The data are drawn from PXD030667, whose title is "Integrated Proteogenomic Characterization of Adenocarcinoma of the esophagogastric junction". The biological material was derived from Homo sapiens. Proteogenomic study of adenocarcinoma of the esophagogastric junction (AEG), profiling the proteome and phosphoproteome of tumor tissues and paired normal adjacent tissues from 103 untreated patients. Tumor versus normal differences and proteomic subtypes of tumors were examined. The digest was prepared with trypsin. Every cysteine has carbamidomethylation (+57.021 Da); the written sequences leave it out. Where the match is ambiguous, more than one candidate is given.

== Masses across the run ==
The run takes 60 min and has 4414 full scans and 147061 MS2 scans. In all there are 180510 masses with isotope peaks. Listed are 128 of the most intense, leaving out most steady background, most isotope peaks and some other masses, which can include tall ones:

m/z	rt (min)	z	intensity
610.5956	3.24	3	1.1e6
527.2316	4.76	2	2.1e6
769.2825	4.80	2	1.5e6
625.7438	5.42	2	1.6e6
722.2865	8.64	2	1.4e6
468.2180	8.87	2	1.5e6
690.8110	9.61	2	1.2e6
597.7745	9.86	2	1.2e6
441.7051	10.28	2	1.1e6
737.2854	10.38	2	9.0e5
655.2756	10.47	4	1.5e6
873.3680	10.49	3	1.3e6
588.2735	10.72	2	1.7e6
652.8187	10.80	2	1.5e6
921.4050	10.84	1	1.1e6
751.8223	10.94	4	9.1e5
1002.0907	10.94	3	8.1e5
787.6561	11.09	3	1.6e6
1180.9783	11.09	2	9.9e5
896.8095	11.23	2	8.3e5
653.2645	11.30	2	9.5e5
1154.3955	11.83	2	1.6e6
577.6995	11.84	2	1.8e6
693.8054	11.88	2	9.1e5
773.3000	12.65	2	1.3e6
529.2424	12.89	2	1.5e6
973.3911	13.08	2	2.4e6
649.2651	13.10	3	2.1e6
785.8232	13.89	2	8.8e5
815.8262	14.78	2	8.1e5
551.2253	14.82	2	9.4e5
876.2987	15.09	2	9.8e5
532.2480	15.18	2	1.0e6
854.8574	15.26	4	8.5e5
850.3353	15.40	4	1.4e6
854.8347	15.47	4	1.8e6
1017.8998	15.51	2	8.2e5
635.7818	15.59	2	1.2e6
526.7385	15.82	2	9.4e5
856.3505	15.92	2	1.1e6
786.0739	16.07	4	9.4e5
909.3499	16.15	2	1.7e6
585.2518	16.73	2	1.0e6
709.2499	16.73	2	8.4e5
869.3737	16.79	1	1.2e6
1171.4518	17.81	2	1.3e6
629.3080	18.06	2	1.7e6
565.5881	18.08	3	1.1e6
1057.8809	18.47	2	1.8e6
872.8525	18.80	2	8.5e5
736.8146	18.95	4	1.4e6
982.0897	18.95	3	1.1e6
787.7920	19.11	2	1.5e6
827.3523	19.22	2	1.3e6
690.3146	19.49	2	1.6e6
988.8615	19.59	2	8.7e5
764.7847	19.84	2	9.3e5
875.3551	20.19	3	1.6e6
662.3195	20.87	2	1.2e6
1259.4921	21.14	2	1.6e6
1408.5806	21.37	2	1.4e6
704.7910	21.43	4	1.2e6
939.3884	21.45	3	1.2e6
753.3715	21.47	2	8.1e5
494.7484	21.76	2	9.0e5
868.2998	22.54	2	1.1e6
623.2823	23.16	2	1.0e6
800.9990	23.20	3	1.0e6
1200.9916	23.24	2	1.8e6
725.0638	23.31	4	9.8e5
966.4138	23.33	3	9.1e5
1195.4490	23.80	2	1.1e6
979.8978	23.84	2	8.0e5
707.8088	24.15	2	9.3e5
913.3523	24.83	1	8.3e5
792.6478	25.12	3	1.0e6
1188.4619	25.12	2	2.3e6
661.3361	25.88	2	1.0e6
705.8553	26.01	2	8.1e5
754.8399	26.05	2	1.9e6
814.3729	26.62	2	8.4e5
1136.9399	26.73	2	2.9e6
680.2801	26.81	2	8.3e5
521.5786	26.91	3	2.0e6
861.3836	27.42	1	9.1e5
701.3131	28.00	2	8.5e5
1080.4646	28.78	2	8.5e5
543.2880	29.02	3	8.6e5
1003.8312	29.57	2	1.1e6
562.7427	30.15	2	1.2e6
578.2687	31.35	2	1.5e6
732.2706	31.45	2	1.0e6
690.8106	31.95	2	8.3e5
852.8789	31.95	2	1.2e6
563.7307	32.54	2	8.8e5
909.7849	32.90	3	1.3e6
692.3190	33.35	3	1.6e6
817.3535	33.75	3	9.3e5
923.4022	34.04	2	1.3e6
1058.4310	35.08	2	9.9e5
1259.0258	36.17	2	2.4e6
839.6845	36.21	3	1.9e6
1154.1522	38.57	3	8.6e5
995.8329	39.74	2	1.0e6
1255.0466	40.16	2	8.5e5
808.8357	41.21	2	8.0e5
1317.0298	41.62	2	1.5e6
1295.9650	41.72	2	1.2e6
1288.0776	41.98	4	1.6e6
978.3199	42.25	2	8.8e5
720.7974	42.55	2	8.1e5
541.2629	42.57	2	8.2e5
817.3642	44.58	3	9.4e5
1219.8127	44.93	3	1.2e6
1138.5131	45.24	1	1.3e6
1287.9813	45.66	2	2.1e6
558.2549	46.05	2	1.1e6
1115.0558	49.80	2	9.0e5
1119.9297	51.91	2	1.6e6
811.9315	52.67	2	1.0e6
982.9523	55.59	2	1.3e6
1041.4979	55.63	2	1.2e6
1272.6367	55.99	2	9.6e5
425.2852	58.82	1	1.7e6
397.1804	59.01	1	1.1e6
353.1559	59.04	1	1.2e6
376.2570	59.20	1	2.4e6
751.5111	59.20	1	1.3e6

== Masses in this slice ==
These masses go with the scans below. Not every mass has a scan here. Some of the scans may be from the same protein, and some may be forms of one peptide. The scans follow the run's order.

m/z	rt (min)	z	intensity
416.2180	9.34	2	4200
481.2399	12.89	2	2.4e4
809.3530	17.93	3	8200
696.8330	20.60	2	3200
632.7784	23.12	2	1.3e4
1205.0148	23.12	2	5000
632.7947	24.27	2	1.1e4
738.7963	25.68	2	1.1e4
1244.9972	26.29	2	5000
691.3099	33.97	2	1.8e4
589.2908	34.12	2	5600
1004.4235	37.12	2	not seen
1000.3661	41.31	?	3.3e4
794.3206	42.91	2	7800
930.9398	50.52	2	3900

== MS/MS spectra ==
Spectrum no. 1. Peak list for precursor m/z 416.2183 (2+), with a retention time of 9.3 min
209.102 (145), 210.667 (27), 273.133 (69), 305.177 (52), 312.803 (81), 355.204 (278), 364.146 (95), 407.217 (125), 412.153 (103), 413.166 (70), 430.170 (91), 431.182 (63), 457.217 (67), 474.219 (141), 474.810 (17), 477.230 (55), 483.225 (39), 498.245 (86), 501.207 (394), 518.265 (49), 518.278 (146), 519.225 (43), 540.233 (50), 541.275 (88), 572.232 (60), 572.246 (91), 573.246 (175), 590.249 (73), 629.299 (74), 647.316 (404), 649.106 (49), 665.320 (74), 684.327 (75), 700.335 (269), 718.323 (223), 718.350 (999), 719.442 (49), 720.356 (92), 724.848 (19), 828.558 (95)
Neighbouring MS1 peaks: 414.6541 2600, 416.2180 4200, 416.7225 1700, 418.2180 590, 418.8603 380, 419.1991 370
Matched peaks:
m/z 355.204: y3 +HAK
m/z 518.278: y4 +Y
m/z 647.316: y5 +E
m/z 718.350: y6 +A
m/z 477.230: b4
m/z 629.299: y5-H2O
m/z 700.335: y6-H2O
m/z 407.217: precursor-H2O(2+)
m/z 209.102: int HA
m/z 430.170: int EYH
m/z 501.207: int AEYH
Possible identities:
1. LAEYHAK: 0.75

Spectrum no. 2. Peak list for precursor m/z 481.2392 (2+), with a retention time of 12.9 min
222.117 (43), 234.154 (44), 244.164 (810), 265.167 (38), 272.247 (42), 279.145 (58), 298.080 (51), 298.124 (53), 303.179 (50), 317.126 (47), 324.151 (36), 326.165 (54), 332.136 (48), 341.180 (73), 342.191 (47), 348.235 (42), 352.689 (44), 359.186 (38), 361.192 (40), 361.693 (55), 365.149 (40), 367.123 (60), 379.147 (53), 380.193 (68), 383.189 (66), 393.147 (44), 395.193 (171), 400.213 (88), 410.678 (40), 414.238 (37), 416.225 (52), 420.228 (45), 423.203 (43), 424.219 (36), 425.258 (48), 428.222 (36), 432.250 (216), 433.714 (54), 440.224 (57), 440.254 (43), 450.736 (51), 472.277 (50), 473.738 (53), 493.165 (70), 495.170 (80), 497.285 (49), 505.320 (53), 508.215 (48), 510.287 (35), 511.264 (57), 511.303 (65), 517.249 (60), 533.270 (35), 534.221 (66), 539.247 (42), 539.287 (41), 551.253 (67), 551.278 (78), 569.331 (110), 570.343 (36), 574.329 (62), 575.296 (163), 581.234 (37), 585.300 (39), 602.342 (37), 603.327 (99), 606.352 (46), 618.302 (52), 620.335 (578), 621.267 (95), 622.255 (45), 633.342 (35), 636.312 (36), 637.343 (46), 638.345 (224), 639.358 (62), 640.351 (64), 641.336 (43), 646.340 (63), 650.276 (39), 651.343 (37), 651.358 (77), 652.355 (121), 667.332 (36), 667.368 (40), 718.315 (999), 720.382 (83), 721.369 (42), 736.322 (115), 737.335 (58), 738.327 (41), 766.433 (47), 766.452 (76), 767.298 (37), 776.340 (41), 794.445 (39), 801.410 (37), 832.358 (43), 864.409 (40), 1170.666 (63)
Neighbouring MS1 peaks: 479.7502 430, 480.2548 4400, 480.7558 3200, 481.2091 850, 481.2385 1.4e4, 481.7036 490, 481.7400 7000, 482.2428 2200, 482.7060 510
Matched peaks:
m/z 244.164: y2 +PK
m/z 359.186: y3 +D
m/z 472.277: y4 +L
m/z 569.331: y5 +P
m/z 736.322: y6 +S[Phospho]
m/z 864.409: y7 +K
m/z 393.147: b3 +PKS[Phospho]
m/z 718.315: b6 +PLD
m/z 341.180: y3-H2O
m/z 638.345: y6-H3PO4
m/z 766.452: y7-H3PO4
m/z 505.320: b5-H3PO4
m/z 620.335: b6-H3PO4
m/z 365.149: a3
m/z 432.250: precursor-H3PO4(2+)
m/z 493.165: int S[Phospho]PLD
Possible identities:
1. PKS[Phospho]PLDPK: 0.99

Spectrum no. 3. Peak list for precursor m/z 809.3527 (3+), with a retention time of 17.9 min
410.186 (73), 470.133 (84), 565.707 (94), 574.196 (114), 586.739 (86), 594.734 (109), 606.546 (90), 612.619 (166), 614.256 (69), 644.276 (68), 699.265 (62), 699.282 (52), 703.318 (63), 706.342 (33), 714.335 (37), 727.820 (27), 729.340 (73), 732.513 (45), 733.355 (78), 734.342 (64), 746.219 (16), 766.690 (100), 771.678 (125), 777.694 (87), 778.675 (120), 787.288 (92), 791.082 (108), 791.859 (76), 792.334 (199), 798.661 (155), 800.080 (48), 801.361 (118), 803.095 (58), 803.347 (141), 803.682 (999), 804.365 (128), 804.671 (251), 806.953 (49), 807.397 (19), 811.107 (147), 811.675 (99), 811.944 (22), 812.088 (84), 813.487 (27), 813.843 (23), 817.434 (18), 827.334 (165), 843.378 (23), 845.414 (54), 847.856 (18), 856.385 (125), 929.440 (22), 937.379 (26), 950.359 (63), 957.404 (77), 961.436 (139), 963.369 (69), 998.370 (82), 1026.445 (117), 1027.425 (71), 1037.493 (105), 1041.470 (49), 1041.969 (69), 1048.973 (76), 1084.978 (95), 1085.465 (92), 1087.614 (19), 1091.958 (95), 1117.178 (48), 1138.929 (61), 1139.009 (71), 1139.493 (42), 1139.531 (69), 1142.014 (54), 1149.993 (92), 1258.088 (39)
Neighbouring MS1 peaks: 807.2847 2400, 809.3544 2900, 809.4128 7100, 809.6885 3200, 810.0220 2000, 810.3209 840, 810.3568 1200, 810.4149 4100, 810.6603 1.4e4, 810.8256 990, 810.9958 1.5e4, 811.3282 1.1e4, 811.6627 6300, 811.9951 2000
Matched peaks:
m/z 699.265: y7
m/z 827.334: y8 +Q
m/z 1026.445: y10 +AQ
m/z 1139.493: y11 +L
m/z 961.436: y18(2+)
m/z 1041.470: y19(2+) +C
m/z 1084.978: y20(2+) +S
m/z 963.369: b8
m/z 644.276: b11(2+) +PQV
m/z 1091.958: b20(2+)
m/z 729.340: y8-H3PO4
m/z 937.379: y9-H2O
m/z 574.196: b5-H2O
m/z 727.820: b13-NH3(2+)
m/z 791.859: b14-NH3(2+)
m/z 803.347: precursor-H2O(3+)
m/z 803.682: precursor-NH3(3+)
m/z 1041.969: y19(2+) isotope
Possible identities:
1. QESCSPHHPQVLAQQGSGSS[Phospho]PK: 0.55
2. QESCSPHHPQVLAQQGSGS[Phospho]SPK: 0.20
3. QESCSPHHPQVLAQQGS[Phospho]GSSPK: 0.15
Too few site-determining ions to place the modification firmly.

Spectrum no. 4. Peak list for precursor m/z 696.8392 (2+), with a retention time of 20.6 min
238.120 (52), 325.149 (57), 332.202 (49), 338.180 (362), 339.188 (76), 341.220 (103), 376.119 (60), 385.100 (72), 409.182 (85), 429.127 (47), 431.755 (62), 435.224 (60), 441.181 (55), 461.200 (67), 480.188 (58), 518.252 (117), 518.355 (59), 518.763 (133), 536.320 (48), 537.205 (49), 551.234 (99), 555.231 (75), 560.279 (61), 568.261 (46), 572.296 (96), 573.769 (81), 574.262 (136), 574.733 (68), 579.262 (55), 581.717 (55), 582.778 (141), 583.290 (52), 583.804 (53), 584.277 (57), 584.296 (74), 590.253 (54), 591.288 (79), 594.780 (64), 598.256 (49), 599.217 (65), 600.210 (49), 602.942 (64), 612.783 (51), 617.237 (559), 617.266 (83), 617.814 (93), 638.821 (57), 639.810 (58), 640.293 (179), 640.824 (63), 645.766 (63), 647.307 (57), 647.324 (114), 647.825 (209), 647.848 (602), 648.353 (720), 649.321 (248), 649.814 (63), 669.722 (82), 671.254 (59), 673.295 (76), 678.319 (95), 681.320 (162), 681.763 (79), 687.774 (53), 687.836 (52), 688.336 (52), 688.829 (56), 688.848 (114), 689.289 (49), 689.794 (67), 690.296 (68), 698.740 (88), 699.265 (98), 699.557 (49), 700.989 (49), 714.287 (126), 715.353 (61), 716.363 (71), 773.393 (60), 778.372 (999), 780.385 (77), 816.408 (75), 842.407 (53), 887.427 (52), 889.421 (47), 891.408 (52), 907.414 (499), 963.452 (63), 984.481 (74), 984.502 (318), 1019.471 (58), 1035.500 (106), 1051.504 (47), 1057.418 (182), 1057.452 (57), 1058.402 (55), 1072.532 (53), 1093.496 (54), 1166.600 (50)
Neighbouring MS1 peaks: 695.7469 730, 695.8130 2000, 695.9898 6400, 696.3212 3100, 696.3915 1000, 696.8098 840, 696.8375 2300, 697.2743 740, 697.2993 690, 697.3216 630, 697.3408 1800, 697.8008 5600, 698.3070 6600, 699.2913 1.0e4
Matched peaks:
m/z 715.353: y7
m/z 816.408: y8 +T
m/z 984.502: y10 +PA
m/z 409.182: b3 +KLS[Phospho]
m/z 678.319: b6 +PAT
m/z 963.452: b9 +PTS
m/z 435.224: y9-H2O(2+)
m/z 1166.600: y12-H3PO4
m/z 583.804: y12-H3PO4(2+)
m/z 647.848: precursor-H3PO4(2+)
m/z 687.836: precursor-H2O(2+)
m/z 648.353: precursor-H3PO4(2+) isotope
m/z 688.336: precursor-H2O(2+) isotope
Possible identities:
1. KLS[Phospho]PATPTSEGPK: 0.35

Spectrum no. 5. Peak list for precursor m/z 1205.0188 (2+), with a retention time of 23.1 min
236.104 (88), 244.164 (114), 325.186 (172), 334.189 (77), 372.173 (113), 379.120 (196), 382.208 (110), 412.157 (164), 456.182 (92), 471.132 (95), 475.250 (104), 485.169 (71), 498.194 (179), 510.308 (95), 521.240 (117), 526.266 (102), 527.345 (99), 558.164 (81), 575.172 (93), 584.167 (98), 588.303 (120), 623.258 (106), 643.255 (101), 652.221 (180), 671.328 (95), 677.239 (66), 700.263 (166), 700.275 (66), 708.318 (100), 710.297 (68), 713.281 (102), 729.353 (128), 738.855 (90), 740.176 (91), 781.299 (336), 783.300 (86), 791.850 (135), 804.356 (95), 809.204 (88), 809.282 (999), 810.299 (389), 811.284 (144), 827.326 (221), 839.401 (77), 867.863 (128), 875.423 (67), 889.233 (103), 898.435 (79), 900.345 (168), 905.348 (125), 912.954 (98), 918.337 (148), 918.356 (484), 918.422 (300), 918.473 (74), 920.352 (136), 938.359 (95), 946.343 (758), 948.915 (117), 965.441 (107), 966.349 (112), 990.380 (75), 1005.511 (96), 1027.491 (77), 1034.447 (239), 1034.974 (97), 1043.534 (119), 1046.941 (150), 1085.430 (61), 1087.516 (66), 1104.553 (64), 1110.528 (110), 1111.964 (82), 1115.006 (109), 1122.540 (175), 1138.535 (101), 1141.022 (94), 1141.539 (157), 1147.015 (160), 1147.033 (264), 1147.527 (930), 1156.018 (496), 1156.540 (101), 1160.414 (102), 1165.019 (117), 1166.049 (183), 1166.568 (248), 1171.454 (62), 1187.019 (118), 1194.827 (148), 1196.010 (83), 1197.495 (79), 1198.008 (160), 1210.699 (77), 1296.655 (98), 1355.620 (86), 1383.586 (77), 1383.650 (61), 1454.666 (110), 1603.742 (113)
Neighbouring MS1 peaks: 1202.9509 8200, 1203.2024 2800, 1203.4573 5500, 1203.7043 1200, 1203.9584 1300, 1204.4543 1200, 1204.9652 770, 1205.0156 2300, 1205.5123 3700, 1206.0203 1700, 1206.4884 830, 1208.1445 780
Matched peaks:
m/z 244.164: y2 +PK
m/z 475.250: y5 +GSS
m/z 827.326: y8 +QGS[Phospho]
m/z 575.172: b5
m/z 809.282: b7 +PH
m/z 946.343: b8 +H
m/z 1171.454: b10 +PQ
m/z 1383.586: b12 +VL
m/z 791.850: b14(2+) +AQ
m/z 729.353: y8-H3PO4
m/z 810.299: y8-NH3
m/z 938.359: y9-NH3
m/z 1034.447: b20-H3PO4(2+)
m/z 1156.018: precursor-H3PO4(2+)
m/z 1196.010: precursor-H2O(2+)
m/z 325.186: int PQV
m/z 372.173: int PHH
Possible identities:
1. [Gln->pyro-Glu]-QESCSPHHPQVLAQQGS[Phospho]GSSPK: 0.50
2. [Gln->pyro-Glu]-QESCSPHHPQVLAQQGSGSS[Phospho]PK: 0.30
3. [Gln->pyro-Glu]-QESCSPHHPQVLAQQGSGS[Phospho]SPK: 0.05
Too few site-determining ions to place the modification firmly.

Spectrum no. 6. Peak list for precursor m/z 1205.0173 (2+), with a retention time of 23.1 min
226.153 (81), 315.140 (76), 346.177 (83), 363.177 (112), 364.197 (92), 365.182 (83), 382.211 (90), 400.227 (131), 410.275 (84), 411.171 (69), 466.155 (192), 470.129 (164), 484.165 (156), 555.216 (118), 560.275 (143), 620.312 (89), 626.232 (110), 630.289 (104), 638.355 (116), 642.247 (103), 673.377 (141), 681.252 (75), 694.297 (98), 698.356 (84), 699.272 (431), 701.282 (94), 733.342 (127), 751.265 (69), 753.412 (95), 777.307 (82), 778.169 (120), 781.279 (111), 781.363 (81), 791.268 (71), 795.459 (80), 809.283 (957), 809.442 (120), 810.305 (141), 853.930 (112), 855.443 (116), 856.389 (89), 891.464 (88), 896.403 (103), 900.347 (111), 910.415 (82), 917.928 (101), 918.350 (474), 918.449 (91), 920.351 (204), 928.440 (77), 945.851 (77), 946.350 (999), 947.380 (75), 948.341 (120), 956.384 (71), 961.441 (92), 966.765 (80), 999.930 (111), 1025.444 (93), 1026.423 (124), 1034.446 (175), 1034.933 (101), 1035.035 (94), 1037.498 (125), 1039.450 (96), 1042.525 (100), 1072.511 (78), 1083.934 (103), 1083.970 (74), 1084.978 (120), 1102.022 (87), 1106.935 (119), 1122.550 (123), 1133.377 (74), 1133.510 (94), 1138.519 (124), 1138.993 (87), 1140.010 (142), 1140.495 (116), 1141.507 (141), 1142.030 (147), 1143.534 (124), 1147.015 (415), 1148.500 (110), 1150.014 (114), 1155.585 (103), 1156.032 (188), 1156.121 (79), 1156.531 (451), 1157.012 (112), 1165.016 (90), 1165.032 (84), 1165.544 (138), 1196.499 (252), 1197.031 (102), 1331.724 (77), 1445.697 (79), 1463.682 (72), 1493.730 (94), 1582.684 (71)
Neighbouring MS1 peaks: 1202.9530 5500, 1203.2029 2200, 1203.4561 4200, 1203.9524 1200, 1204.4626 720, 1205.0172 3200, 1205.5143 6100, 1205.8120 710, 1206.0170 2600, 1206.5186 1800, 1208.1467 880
Matched peaks:
m/z 411.171: y3 +S[Phospho]PK
m/z 555.216: y5 +GS
m/z 642.247: y6 +S
m/z 699.272: y7 +G
m/z 1026.423: y10 +AQQ
m/z 1463.682: y14
m/z 917.928: y17(2+) +PHH
m/z 961.441: y18(2+) +S
m/z 1084.978: y20(2+) +SC
m/z 809.283: b7
m/z 946.350: b8 +H
m/z 1582.684: b14
m/z 999.930: b19(2+)
m/z 226.153: y2-H2O
m/z 681.252: y7-H2O
m/z 810.305: y8-NH3
m/z 928.440: y10-H3PO4
m/z 1445.697: y14-H2O
m/z 1140.495: y21-H2O(2+)
m/z 470.129: b4-H2O
m/z 791.268: b7-H2O
m/z 1034.446: b20-H3PO4(2+)
m/z 918.350: a8
m/z 1156.032: precursor-H3PO4(2+)
m/z 1196.499: precursor-NH3(2+)
m/z 363.177: int HPQ
m/z 1156.531: precursor-H3PO4(2+) isotope
Possible identities:
1. [Gln->pyro-Glu]-QESCSPHHPQVLAQQGSGSS[Phospho]PK: 0.95

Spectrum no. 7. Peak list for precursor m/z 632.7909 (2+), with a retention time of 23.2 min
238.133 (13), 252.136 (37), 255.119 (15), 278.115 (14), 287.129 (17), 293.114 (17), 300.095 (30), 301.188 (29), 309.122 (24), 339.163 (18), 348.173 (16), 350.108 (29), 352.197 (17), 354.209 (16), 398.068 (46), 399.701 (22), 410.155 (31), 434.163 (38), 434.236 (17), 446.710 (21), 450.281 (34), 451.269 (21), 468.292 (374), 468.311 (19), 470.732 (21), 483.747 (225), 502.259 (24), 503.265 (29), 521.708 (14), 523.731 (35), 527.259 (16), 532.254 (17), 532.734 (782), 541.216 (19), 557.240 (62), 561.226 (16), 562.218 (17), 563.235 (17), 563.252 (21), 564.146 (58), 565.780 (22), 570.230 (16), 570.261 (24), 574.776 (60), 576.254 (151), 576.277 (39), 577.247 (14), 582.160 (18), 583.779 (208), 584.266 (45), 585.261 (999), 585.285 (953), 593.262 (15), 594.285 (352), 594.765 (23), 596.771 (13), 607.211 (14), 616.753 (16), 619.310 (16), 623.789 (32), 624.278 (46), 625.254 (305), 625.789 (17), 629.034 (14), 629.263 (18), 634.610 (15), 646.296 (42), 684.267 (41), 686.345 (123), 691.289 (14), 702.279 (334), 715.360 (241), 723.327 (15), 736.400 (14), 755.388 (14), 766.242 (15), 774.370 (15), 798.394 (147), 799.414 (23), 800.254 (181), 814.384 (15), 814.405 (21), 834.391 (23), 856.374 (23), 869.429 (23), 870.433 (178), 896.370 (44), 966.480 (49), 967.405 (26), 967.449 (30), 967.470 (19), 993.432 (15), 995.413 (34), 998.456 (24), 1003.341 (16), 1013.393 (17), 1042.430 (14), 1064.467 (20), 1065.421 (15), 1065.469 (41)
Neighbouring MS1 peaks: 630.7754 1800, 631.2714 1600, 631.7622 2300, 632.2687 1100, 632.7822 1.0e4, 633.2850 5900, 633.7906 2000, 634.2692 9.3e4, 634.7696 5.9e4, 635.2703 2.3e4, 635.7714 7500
Matched peaks:
m/z 301.188: y3 +GPK
m/z 715.360: y7
m/z 896.370: y8 +T[Phospho]
m/z 967.405: y9 +A
m/z 1064.467: y10 +P
m/z 532.734: y10(2+)
m/z 576.254: y11(2+) +S
m/z 798.394: y8-H3PO4
m/z 399.701: y8-H3PO4(2+)
m/z 869.429: y9-H3PO4
m/z 966.480: y10-H3PO4
m/z 483.747: y10-H3PO4(2+)
m/z 523.731: y10-H2O(2+)
m/z 527.259: y11-H3PO4(2+)
m/z 629.263: b6-H2O
m/z 623.789: precursor-H2O(2+)
m/z 624.278: precursor-NH3(2+)
m/z 350.108: int PAT[Phospho]
Possible identities:
1. LSPAT[Phospho]PTSEGPK: 0.99

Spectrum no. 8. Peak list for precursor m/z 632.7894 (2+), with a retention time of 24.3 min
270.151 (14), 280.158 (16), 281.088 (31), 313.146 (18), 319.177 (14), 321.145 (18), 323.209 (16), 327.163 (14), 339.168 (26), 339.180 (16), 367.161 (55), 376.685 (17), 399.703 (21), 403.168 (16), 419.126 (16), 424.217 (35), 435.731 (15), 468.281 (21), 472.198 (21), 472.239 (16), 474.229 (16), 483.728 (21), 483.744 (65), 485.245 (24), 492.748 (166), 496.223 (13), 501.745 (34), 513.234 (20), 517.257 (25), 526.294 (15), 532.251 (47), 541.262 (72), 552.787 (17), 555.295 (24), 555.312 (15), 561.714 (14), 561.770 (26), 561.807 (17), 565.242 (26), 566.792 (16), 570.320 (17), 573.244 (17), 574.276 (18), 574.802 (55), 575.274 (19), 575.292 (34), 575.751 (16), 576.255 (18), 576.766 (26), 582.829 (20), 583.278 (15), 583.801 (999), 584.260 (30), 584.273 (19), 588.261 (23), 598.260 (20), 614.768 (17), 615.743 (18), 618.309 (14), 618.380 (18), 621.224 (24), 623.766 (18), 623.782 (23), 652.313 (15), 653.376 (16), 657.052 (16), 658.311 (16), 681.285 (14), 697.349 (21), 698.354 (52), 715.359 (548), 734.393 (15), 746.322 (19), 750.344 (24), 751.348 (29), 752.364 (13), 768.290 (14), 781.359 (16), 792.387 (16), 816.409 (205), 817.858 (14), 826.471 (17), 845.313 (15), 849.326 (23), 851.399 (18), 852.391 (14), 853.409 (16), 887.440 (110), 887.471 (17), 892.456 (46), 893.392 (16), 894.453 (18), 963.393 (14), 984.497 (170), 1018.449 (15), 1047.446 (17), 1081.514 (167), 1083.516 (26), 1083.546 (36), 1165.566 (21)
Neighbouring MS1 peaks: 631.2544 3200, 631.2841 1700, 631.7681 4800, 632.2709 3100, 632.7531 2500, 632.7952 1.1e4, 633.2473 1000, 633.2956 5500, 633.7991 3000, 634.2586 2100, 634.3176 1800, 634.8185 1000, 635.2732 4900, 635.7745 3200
Matched peaks:
m/z 517.257: y5
m/z 618.309: y6 +T
m/z 715.359: y7 +P
m/z 816.409: y8 +T
m/z 887.440: y9 +A
m/z 984.497: y10 +P
m/z 492.748: y10(2+)
m/z 576.255: y11(2+) +S[Phospho]
m/z 281.088: b2 +LS[Phospho]
m/z 697.349: y7-H2O
m/z 399.703: y8-H2O(2+)
m/z 483.744: y10-H2O(2+)
m/z 583.801: precursor-H3PO4(2+)
m/z 623.782: precursor-H2O(2+)
m/z 472.198: int PTSEG
Possible identities:
1. LS[Phospho]PATPTSEGPK: 0.99

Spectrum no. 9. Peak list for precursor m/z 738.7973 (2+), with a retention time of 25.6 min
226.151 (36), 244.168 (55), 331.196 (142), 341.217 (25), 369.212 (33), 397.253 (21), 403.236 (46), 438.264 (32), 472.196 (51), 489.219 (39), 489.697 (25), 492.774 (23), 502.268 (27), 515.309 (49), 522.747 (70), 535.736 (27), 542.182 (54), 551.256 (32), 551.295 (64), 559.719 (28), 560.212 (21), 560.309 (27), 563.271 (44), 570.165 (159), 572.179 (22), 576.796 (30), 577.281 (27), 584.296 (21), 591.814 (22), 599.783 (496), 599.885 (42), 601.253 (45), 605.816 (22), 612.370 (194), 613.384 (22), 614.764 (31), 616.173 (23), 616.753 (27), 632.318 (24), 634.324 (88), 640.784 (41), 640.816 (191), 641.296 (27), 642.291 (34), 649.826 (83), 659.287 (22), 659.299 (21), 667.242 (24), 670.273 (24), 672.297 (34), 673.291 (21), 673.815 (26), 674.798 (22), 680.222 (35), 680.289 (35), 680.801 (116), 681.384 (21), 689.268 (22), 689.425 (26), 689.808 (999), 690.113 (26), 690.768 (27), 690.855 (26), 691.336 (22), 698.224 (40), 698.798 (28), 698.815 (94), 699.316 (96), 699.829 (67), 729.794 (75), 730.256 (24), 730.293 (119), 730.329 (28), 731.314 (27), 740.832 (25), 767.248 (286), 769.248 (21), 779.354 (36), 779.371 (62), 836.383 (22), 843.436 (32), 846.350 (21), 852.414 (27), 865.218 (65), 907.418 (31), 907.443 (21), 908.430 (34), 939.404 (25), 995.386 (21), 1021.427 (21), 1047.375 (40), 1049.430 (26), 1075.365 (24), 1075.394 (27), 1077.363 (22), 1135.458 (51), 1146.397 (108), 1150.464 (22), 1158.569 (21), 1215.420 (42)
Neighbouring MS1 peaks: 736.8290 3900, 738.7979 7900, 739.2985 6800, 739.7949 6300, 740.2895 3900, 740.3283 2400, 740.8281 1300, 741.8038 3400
Matched peaks:
m/z 244.168: y2 +PK
m/z 331.196: y3 +S
m/z 515.309: y5 +LA
m/z 612.370: y6 +P
m/z 779.371: y7 +S[Phospho]
m/z 907.418: y8 +Q
m/z 522.747: y9(2+) +H
m/z 551.256: y10(2+) +G
m/z 599.783: y11(2+) +P
m/z 570.165: b5
m/z 698.224: b6 +Q
m/z 865.218: b7 +S[Phospho]
m/z 1075.365: b9 +PL
m/z 1146.397: b10 +A
m/z 681.384: y7-H3PO4
m/z 502.268: y10-H3PO4(2+)
m/z 472.196: b5-H3PO4
m/z 680.222: b6-H2O
m/z 767.248: b7-H3PO4
m/z 1135.458: b11-H3PO4
m/z 1215.420: b11-H2O
m/z 616.753: b12-H3PO4(2+)
m/z 689.808: precursor-H3PO4(2+)
m/z 729.794: precursor-H2O(2+)
m/z 730.293: precursor-NH3(2+)
m/z 369.212: int PLAS
Possible identities:
1. [Gln->pyro-Glu]-QS[Phospho]PGHQS[Phospho]PLASPK: 0.99

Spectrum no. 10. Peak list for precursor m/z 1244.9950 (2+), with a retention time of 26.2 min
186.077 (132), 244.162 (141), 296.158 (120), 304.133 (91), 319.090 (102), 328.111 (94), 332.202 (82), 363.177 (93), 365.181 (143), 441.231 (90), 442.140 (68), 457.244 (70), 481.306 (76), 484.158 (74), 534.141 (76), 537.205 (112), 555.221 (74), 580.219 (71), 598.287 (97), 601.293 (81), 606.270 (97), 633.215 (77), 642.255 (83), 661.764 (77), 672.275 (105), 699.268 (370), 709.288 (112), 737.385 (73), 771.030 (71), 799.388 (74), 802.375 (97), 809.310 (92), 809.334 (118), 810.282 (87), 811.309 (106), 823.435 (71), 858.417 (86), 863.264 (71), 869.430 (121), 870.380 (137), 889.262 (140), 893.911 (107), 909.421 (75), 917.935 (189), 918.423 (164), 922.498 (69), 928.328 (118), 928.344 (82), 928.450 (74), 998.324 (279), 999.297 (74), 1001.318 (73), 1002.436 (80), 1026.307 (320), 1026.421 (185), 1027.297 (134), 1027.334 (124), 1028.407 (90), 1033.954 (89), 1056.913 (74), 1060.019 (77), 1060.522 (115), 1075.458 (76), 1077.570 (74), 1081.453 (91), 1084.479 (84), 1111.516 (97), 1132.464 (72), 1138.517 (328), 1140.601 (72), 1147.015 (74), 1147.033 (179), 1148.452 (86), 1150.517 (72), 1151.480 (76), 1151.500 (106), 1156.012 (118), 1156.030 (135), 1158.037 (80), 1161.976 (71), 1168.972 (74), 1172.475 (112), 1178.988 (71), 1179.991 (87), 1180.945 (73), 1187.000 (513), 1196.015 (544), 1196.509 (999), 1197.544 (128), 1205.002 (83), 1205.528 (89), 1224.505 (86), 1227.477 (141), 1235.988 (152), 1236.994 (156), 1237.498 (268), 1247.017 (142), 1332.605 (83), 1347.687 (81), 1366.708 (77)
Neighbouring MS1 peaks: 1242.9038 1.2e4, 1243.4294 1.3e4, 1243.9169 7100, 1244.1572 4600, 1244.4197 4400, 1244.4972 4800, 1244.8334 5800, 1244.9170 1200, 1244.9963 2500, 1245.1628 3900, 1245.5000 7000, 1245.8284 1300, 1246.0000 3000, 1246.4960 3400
Relative to scan 6, this peptide measures about 79.96 Da heavier. The peaks in common include that scan's y5, y6, y7, y10 and y17(2+). Moved by the same mass: that scan's b8 to 1026.307.
Matched peaks:
m/z 244.162: y2 +PK
m/z 555.221: y5 +GSS[Phospho]
m/z 642.255: y6 +S
m/z 699.268: y7 +G
m/z 1026.421: y10 +AQQ
m/z 917.935: y17(2+)
m/z 1081.453: y19(2+) +CS[Phospho]
m/z 328.111: b3 +[Gln->pyro-Glu]-QES
m/z 889.262: b7
m/z 1026.307: b8 +H
m/z 457.244: y5-H3PO4
m/z 537.205: y5-H2O
m/z 601.293: y7-H3PO4
m/z 809.310: y8-H2O
m/z 928.450: y10-H3PO4
m/z 1140.601: y12-H3PO4
m/z 909.421: y17-NH3(2+)
m/z 928.344: b8-H3PO4
m/z 998.324: a8
m/z 1196.015: precursor-H3PO4(2+)
m/z 1235.988: precursor-H2O(2+)
m/z 363.177: int HPQ
m/z 1196.509: precursor-H3PO4(2+) isotope
Possible identities:
1. [Gln->pyro-Glu]-QESCS[Phospho]PHHPQVLAQQGSGSS[Phospho]PK: 0.80
2. [Gln->pyro-Glu]-QESCS[Phospho]PHHPQVLAQQGSGS[Phospho]SPK: 0.10
Too few site-determining ions to place the modification firmly.

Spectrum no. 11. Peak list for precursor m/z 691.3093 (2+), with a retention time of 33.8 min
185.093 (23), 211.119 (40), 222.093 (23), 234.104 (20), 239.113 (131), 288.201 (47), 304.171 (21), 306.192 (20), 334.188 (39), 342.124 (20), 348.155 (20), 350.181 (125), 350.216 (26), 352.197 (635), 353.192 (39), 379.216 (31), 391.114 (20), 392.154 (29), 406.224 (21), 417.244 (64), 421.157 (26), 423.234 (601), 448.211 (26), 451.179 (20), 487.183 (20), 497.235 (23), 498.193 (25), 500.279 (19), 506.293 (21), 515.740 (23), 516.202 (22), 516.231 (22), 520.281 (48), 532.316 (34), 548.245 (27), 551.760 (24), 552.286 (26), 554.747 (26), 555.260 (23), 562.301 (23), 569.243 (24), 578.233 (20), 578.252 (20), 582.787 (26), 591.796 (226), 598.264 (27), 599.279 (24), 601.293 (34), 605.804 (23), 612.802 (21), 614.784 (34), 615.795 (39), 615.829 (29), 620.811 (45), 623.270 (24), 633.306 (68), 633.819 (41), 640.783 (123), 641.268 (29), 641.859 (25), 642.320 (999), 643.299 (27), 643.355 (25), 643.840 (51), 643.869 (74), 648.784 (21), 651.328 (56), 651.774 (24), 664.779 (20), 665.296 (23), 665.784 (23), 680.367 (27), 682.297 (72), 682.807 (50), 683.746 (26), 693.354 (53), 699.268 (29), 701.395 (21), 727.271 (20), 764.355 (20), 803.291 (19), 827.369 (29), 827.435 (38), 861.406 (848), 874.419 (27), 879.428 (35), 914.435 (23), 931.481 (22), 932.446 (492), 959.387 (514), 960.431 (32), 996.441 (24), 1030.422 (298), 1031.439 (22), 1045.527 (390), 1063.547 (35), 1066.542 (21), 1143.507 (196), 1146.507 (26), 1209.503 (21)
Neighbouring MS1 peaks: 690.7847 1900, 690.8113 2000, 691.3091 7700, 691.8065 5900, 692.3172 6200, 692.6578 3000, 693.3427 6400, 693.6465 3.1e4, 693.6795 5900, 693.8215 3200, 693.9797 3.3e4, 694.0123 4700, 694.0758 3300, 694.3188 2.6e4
Matched peaks:
m/z 288.201: y2 +LR
m/z 417.244: y3 +E
m/z 699.268: y5 +S[Phospho]D
m/z 959.387: y7 +PY
m/z 1030.422: y8 +A
m/z 1143.507: y9 +L
m/z 640.783: y10(2+) +H
m/z 239.113: b2 +TH
m/z 352.197: b3 +L
m/z 423.234: b4 +A
m/z 520.281: b5 +P
m/z 601.293: y5-H3PO4
m/z 764.355: y6-H3PO4
m/z 861.406: y7-H3PO4
m/z 932.446: y8-H3PO4
m/z 1045.527: y9-H3PO4
m/z 591.796: y10-H3PO4(2+)
m/z 334.188: b3-H2O
m/z 996.441: b9-H3PO4
m/z 555.260: b10-H3PO4(2+)
m/z 211.119: a2
m/z 642.320: precursor-H3PO4(2+)
m/z 682.297: precursor-H2O(2+)
Possible identities:
1. THLAPYS[Phospho]DELR: 0.99

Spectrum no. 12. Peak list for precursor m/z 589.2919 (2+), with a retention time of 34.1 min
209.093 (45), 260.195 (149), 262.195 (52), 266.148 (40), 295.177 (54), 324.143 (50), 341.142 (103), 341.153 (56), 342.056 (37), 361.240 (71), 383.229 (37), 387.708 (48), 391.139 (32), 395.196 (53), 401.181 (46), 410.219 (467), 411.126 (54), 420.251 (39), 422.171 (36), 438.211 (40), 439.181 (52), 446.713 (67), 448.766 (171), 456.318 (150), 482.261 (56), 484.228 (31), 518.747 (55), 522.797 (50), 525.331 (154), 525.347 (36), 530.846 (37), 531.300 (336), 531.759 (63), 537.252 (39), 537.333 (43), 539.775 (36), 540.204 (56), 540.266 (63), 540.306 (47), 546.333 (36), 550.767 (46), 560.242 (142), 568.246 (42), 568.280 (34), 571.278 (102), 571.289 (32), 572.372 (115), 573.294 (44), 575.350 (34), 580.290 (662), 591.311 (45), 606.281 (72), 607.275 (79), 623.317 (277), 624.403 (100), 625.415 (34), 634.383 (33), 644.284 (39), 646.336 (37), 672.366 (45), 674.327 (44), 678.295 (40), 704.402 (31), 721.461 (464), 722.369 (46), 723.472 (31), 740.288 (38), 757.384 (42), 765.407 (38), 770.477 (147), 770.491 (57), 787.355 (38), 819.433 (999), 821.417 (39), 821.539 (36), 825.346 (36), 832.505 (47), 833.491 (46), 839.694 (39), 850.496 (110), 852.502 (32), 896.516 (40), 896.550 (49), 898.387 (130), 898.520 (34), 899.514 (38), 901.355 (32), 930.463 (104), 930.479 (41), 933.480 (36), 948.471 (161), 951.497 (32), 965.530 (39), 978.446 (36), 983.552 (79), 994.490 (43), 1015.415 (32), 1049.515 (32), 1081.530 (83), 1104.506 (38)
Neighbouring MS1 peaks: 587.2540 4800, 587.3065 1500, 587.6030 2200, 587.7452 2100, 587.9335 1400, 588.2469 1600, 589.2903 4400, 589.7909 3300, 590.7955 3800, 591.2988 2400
Matched peaks:
m/z 260.195: y2 +LK
m/z 456.318: y4 +PV
m/z 623.317: y5 +S[Phospho]
m/z 722.369: y6 +V
m/z 819.433: y7 +P
m/z 410.219: y7(2+)
m/z 948.471: y8 +E
m/z 1049.515: y9 +T
m/z 525.331: y5-H3PO4
m/z 606.281: y5-NH3
m/z 624.403: y6-H3PO4
m/z 721.461: y7-H3PO4
m/z 850.496: y8-H3PO4
m/z 930.463: y8-H2O
m/z 341.142: b3-H2O
m/z 439.181: b4-NH3
m/z 901.355: b8-NH3
m/z 540.306: precursor-H3PO4(2+)
m/z 580.290: precursor-H2O(2+)
m/z 560.242: int PVS[Phospho]PV
Possible identities:
1. QTEPVS[Phospho]PVLK: 0.99

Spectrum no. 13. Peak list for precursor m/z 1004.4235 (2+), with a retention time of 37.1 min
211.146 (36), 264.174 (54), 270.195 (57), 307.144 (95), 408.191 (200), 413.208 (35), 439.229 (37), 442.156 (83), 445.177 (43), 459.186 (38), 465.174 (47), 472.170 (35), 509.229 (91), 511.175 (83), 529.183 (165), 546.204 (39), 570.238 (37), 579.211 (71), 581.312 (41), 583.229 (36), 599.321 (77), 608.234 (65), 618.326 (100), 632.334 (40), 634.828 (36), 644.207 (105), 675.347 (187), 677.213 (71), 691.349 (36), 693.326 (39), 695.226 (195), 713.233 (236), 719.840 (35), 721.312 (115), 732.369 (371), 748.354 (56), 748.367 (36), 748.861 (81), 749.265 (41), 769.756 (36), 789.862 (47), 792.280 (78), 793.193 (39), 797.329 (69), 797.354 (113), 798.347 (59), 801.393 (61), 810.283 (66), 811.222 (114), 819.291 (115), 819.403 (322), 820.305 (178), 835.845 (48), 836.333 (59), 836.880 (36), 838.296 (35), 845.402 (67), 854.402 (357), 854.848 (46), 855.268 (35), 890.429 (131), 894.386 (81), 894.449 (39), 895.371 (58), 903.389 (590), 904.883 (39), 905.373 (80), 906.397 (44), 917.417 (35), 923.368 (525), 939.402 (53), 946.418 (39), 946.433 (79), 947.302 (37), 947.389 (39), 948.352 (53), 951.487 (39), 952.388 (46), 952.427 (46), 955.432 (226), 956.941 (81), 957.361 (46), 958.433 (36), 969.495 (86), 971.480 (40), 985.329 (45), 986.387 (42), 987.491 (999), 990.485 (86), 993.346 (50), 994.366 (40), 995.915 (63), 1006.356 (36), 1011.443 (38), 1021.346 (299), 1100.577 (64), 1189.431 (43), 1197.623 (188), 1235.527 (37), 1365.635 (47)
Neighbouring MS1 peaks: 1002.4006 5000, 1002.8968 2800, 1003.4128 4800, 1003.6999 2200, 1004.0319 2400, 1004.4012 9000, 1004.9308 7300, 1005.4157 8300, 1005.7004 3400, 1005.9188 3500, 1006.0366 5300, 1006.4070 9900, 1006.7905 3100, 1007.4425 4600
Matched peaks:
m/z 307.144: y2 +CK
m/z 408.191: y3 +T
m/z 618.326: y5 +PL
m/z 675.347: y6 +G
m/z 732.369: y7 +G
m/z 819.403: y8 +S
m/z 890.429: y9 +A
m/z 987.491: y10 +P
m/z 1100.577: y11 +L
m/z 1197.623: y12 +P
m/z 599.321: y12(2+)
m/z 797.354: y16(2+)
m/z 903.389: y18(2+) +PD
m/z 472.170: b5
m/z 529.183: b6 +G
m/z 644.207: b7 +D
m/z 811.222: b8 +S[Phospho]
m/z 1021.346: b10 +PL
m/z 1189.431: b12 +PA
m/z 801.393: y8-H2O
m/z 969.495: y10-H2O
m/z 691.349: y14-H3PO4(2+)
m/z 719.840: y15-H3PO4(2+)
m/z 748.367: y16-H3PO4(2+)
m/z 854.402: y18-H3PO4(2+)
m/z 894.386: y18-H2O(2+)
m/z 952.388: y19-NH3(2+)
m/z 511.175: b6-H2O
m/z 713.233: b8-H3PO4
m/z 793.193: b8-H2O
m/z 810.283: b9-H3PO4
m/z 923.368: b10-H3PO4
m/z 1235.527: b14-H3PO4
m/z 955.432: precursor-H3PO4(2+)
m/z 995.915: precursor-NH3(2+)
m/z 442.156: int PDGGD
Possible identities:
1. SDPDGGDS[Phospho]PLPASGGPLTCK: 0.99

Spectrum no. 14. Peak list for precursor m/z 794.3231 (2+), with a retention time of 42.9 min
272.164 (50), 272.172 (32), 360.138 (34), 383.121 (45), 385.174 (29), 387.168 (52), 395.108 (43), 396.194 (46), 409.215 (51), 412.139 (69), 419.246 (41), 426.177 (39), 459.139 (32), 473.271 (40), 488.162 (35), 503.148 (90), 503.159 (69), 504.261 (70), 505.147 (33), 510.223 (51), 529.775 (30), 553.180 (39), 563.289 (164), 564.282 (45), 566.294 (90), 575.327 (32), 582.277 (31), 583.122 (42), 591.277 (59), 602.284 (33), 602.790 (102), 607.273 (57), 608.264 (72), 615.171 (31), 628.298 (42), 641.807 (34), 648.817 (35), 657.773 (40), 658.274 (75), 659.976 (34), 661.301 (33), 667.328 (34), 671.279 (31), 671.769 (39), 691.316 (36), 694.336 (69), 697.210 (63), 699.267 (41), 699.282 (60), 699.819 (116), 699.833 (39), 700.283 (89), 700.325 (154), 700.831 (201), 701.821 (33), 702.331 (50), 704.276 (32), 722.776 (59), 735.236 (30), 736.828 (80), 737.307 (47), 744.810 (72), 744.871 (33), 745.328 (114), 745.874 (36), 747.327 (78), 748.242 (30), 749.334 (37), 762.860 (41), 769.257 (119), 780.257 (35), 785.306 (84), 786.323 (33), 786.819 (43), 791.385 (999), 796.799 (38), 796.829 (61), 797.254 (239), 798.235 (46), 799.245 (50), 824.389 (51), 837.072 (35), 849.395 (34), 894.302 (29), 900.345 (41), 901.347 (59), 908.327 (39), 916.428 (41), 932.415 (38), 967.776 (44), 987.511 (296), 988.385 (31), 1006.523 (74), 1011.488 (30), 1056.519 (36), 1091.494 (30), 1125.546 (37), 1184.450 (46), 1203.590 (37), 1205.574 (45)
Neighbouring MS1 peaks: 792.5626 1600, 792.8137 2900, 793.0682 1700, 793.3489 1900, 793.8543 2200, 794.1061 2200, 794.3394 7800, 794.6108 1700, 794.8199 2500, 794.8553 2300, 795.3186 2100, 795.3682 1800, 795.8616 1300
Matched peaks:
m/z 272.172: y2 +PR
m/z 419.246: y3 +F
m/z 563.289: y5 +GS
m/z 694.336: y6 +M
m/z 791.385: y7 +P
m/z 396.194: y7(2+)
m/z 987.511: y9 +PV
m/z 657.773: y11(2+) +CS[Phospho]
m/z 797.254: b7
m/z 894.302: b8 +P
m/z 1056.519: y10-H3PO4
m/z 701.821: y13-H3PO4(2+)
m/z 503.159: b5-H3PO4
m/z 583.122: b5-H2O
m/z 699.282: b7-H3PO4
m/z 769.257: a7
m/z 745.328: precursor-H3PO4(2+)
m/z 785.306: precursor-H2O(2+)
Possible identities:
1. SGECS[Phospho]PVPMGSFPR: 0.98

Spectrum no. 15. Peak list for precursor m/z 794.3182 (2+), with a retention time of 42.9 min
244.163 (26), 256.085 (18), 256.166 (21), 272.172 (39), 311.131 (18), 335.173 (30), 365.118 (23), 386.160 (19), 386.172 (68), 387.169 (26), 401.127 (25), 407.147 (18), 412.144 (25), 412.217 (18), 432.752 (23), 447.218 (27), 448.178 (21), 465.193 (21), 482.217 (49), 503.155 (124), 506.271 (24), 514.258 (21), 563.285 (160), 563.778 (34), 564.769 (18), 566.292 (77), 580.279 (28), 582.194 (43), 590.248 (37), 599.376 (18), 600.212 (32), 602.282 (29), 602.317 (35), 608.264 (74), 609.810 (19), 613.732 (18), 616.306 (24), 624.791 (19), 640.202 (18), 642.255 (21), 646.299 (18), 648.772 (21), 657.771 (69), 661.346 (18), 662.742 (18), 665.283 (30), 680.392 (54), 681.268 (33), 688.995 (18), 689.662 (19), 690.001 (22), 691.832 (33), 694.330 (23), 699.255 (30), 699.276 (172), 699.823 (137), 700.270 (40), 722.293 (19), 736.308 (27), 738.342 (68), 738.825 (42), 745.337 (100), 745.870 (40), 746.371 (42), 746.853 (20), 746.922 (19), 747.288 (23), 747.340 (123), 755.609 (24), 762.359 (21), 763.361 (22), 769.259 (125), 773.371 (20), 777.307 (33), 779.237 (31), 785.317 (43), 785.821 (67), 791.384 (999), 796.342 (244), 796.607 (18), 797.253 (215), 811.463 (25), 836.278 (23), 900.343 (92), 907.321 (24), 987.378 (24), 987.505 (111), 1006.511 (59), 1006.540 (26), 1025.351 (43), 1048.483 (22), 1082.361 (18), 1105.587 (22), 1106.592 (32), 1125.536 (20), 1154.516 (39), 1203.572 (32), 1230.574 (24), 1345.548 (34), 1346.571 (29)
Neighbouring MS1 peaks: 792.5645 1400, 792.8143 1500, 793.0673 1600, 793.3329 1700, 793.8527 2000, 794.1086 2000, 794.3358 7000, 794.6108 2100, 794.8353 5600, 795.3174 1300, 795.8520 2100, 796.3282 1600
Same precursor as scan 14 and at about the same time. Shared peaks include scan 14's b7, y2, y5, y6, y7, y9 and y11(2+).
Matched peaks:
m/z 272.172: y2 +PR
m/z 506.271: y4 +SF
m/z 563.285: y5 +G
m/z 694.330: y6 +M
m/z 791.384: y7 +P
m/z 987.505: y9 +PV
m/z 1154.516: y10 +S[Phospho]
m/z 657.771: y11(2+) +C
m/z 722.293: y12(2+) +E
m/z 797.253: b7
m/z 1025.351: b9 +PM
m/z 1082.361: b10 +G
m/z 773.371: y7-H2O
m/z 648.772: y11-H2O(2+)
m/z 503.155: b5-H3PO4
m/z 600.212: b6-H3PO4
m/z 699.276: b7-H3PO4
m/z 779.237: b7-H2O
m/z 769.259: a7
m/z 745.337: precursor-H3PO4(2+)
m/z 785.317: precursor-H2O(2+)
m/z 785.821: precursor-H2O(2+) isotope
Possible identities:
1. SGECS[Phospho]PVPMGSFPR: 0.99

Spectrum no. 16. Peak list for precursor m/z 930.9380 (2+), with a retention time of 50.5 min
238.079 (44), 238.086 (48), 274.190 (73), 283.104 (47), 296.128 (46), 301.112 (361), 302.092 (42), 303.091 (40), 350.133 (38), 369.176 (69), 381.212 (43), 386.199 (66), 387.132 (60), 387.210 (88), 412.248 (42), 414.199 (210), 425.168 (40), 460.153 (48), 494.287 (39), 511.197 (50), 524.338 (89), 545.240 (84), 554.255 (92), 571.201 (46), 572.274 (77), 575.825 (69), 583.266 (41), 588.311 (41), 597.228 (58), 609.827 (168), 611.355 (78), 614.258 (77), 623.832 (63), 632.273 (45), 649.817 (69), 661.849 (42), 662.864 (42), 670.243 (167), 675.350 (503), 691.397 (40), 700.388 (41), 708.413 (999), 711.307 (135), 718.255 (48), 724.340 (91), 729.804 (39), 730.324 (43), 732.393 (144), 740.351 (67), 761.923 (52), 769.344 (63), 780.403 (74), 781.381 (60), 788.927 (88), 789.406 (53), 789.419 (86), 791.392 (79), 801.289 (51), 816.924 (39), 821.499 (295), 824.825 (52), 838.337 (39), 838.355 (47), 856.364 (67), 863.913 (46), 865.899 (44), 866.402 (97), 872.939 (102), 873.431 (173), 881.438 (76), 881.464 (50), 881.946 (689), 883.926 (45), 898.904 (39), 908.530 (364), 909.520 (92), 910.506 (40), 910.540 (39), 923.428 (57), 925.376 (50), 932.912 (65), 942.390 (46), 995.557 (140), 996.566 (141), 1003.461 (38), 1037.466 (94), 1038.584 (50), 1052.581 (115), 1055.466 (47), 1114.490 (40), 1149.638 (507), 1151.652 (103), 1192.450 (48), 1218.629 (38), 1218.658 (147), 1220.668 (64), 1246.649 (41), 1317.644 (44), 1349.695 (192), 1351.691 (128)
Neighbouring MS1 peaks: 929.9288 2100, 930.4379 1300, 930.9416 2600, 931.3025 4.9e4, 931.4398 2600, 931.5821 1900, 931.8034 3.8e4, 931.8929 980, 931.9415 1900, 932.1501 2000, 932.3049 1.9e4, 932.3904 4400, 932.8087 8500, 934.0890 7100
Matched peaks:
m/z 274.190: y2 +VR
m/z 524.338: y4 +LH
m/z 611.355: y5 +S
m/z 708.413: y6 +P
m/z 821.499: y7 +L
m/z 908.530: y8 +S
m/z 995.557: y9 +S
m/z 1052.581: y10 +G
m/z 1149.638: y11 +P
m/z 724.340: y13(2+) +MS[Phospho]
m/z 873.431: y16(2+) +ANI
m/z 301.112: b3 +DAN
m/z 414.199: b4 +I
m/z 545.240: b5 +M
m/z 691.397: y6-NH3
m/z 1218.658: y12-H3PO4
m/z 609.827: y12-H3PO4(2+)
m/z 649.817: y12-H2O(2+)
m/z 1349.695: y13-H3PO4
m/z 675.350: y13-H3PO4(2+)
m/z 788.927: y15-H3PO4(2+)
m/z 283.104: b3-H2O
m/z 614.258: b6-H3PO4
m/z 711.307: b7-H3PO4
m/z 942.390: b10-H3PO4
m/z 1055.466: b11-H3PO4
m/z 881.946: precursor-H3PO4(2+)
m/z 996.566: y9 isotope
Possible identities:
1. DANIMS[Phospho]PGSSLPSLHVR: 0.99

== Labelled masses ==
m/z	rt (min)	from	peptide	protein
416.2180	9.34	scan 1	LAEYHAK (uncertain)	APOA1, if the peptide is right
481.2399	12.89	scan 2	PKS[Phospho]PLDPK	ZZZ3
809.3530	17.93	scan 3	QESCSPHHPQVLAQQGSGSS[Phospho]PK (site uncertain)	ZNF687
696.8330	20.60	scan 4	KLS[Phospho]PATPTSEGPK (only a guess)	ZNF687, if the peptide is right
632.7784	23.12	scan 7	LSPAT[Phospho]PTSEGPK	ZNF687
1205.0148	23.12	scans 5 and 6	[Gln->pyro-Glu]-QESCSPHHPQVLAQQGSGSS[Phospho]PK	ZNF687
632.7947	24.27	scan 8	LS[Phospho]PATPTSEGPK	ZNF687
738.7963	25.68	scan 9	[Gln->pyro-Glu]-QS[Phospho]PGHQS[Phospho]PLASPK	ZNF687
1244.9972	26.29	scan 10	[Gln->pyro-Glu]-QESCS[Phospho]PHHPQVLAQQGSGSS[Phospho]PK (site uncertain)	ZNF687
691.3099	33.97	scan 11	THLAPYS[Phospho]DELR	APOA1
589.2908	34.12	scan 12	QTEPVS[Phospho]PVLK	ZZZ3
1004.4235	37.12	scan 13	SDPDGGDS[Phospho]PLPASGGPLTCK	ZNF687
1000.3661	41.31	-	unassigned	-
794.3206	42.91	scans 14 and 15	SGECS[Phospho]PVPMGSFPR	APC
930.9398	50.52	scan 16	DANIMS[Phospho]PGSSLPSLHVR	APC

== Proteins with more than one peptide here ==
- Scans 2 and 12: 2 peptides of ZZ-type zinc finger-containing protein 3 (ZZZ3, Q8IYH5). These scans cover residues 108-117 and 604-611 of its 903 residues.
- Scans 3, 5, 6, 7, 8, 9, 10 and 13: 4 peptides of Zinc finger protein 687 (ZNF687, Q8N1G0). These scans cover residues 223-244, 265-277, 373-384 and 1184-1203 of its 1237 residues. Scan 4 may belong here too.
- Scans 14, 15 and 16: 2 peptides of Adenomatous polyposis coli protein (APC, P25054). These scans cover residues 107-120 and 739-755 of its 2843 residues.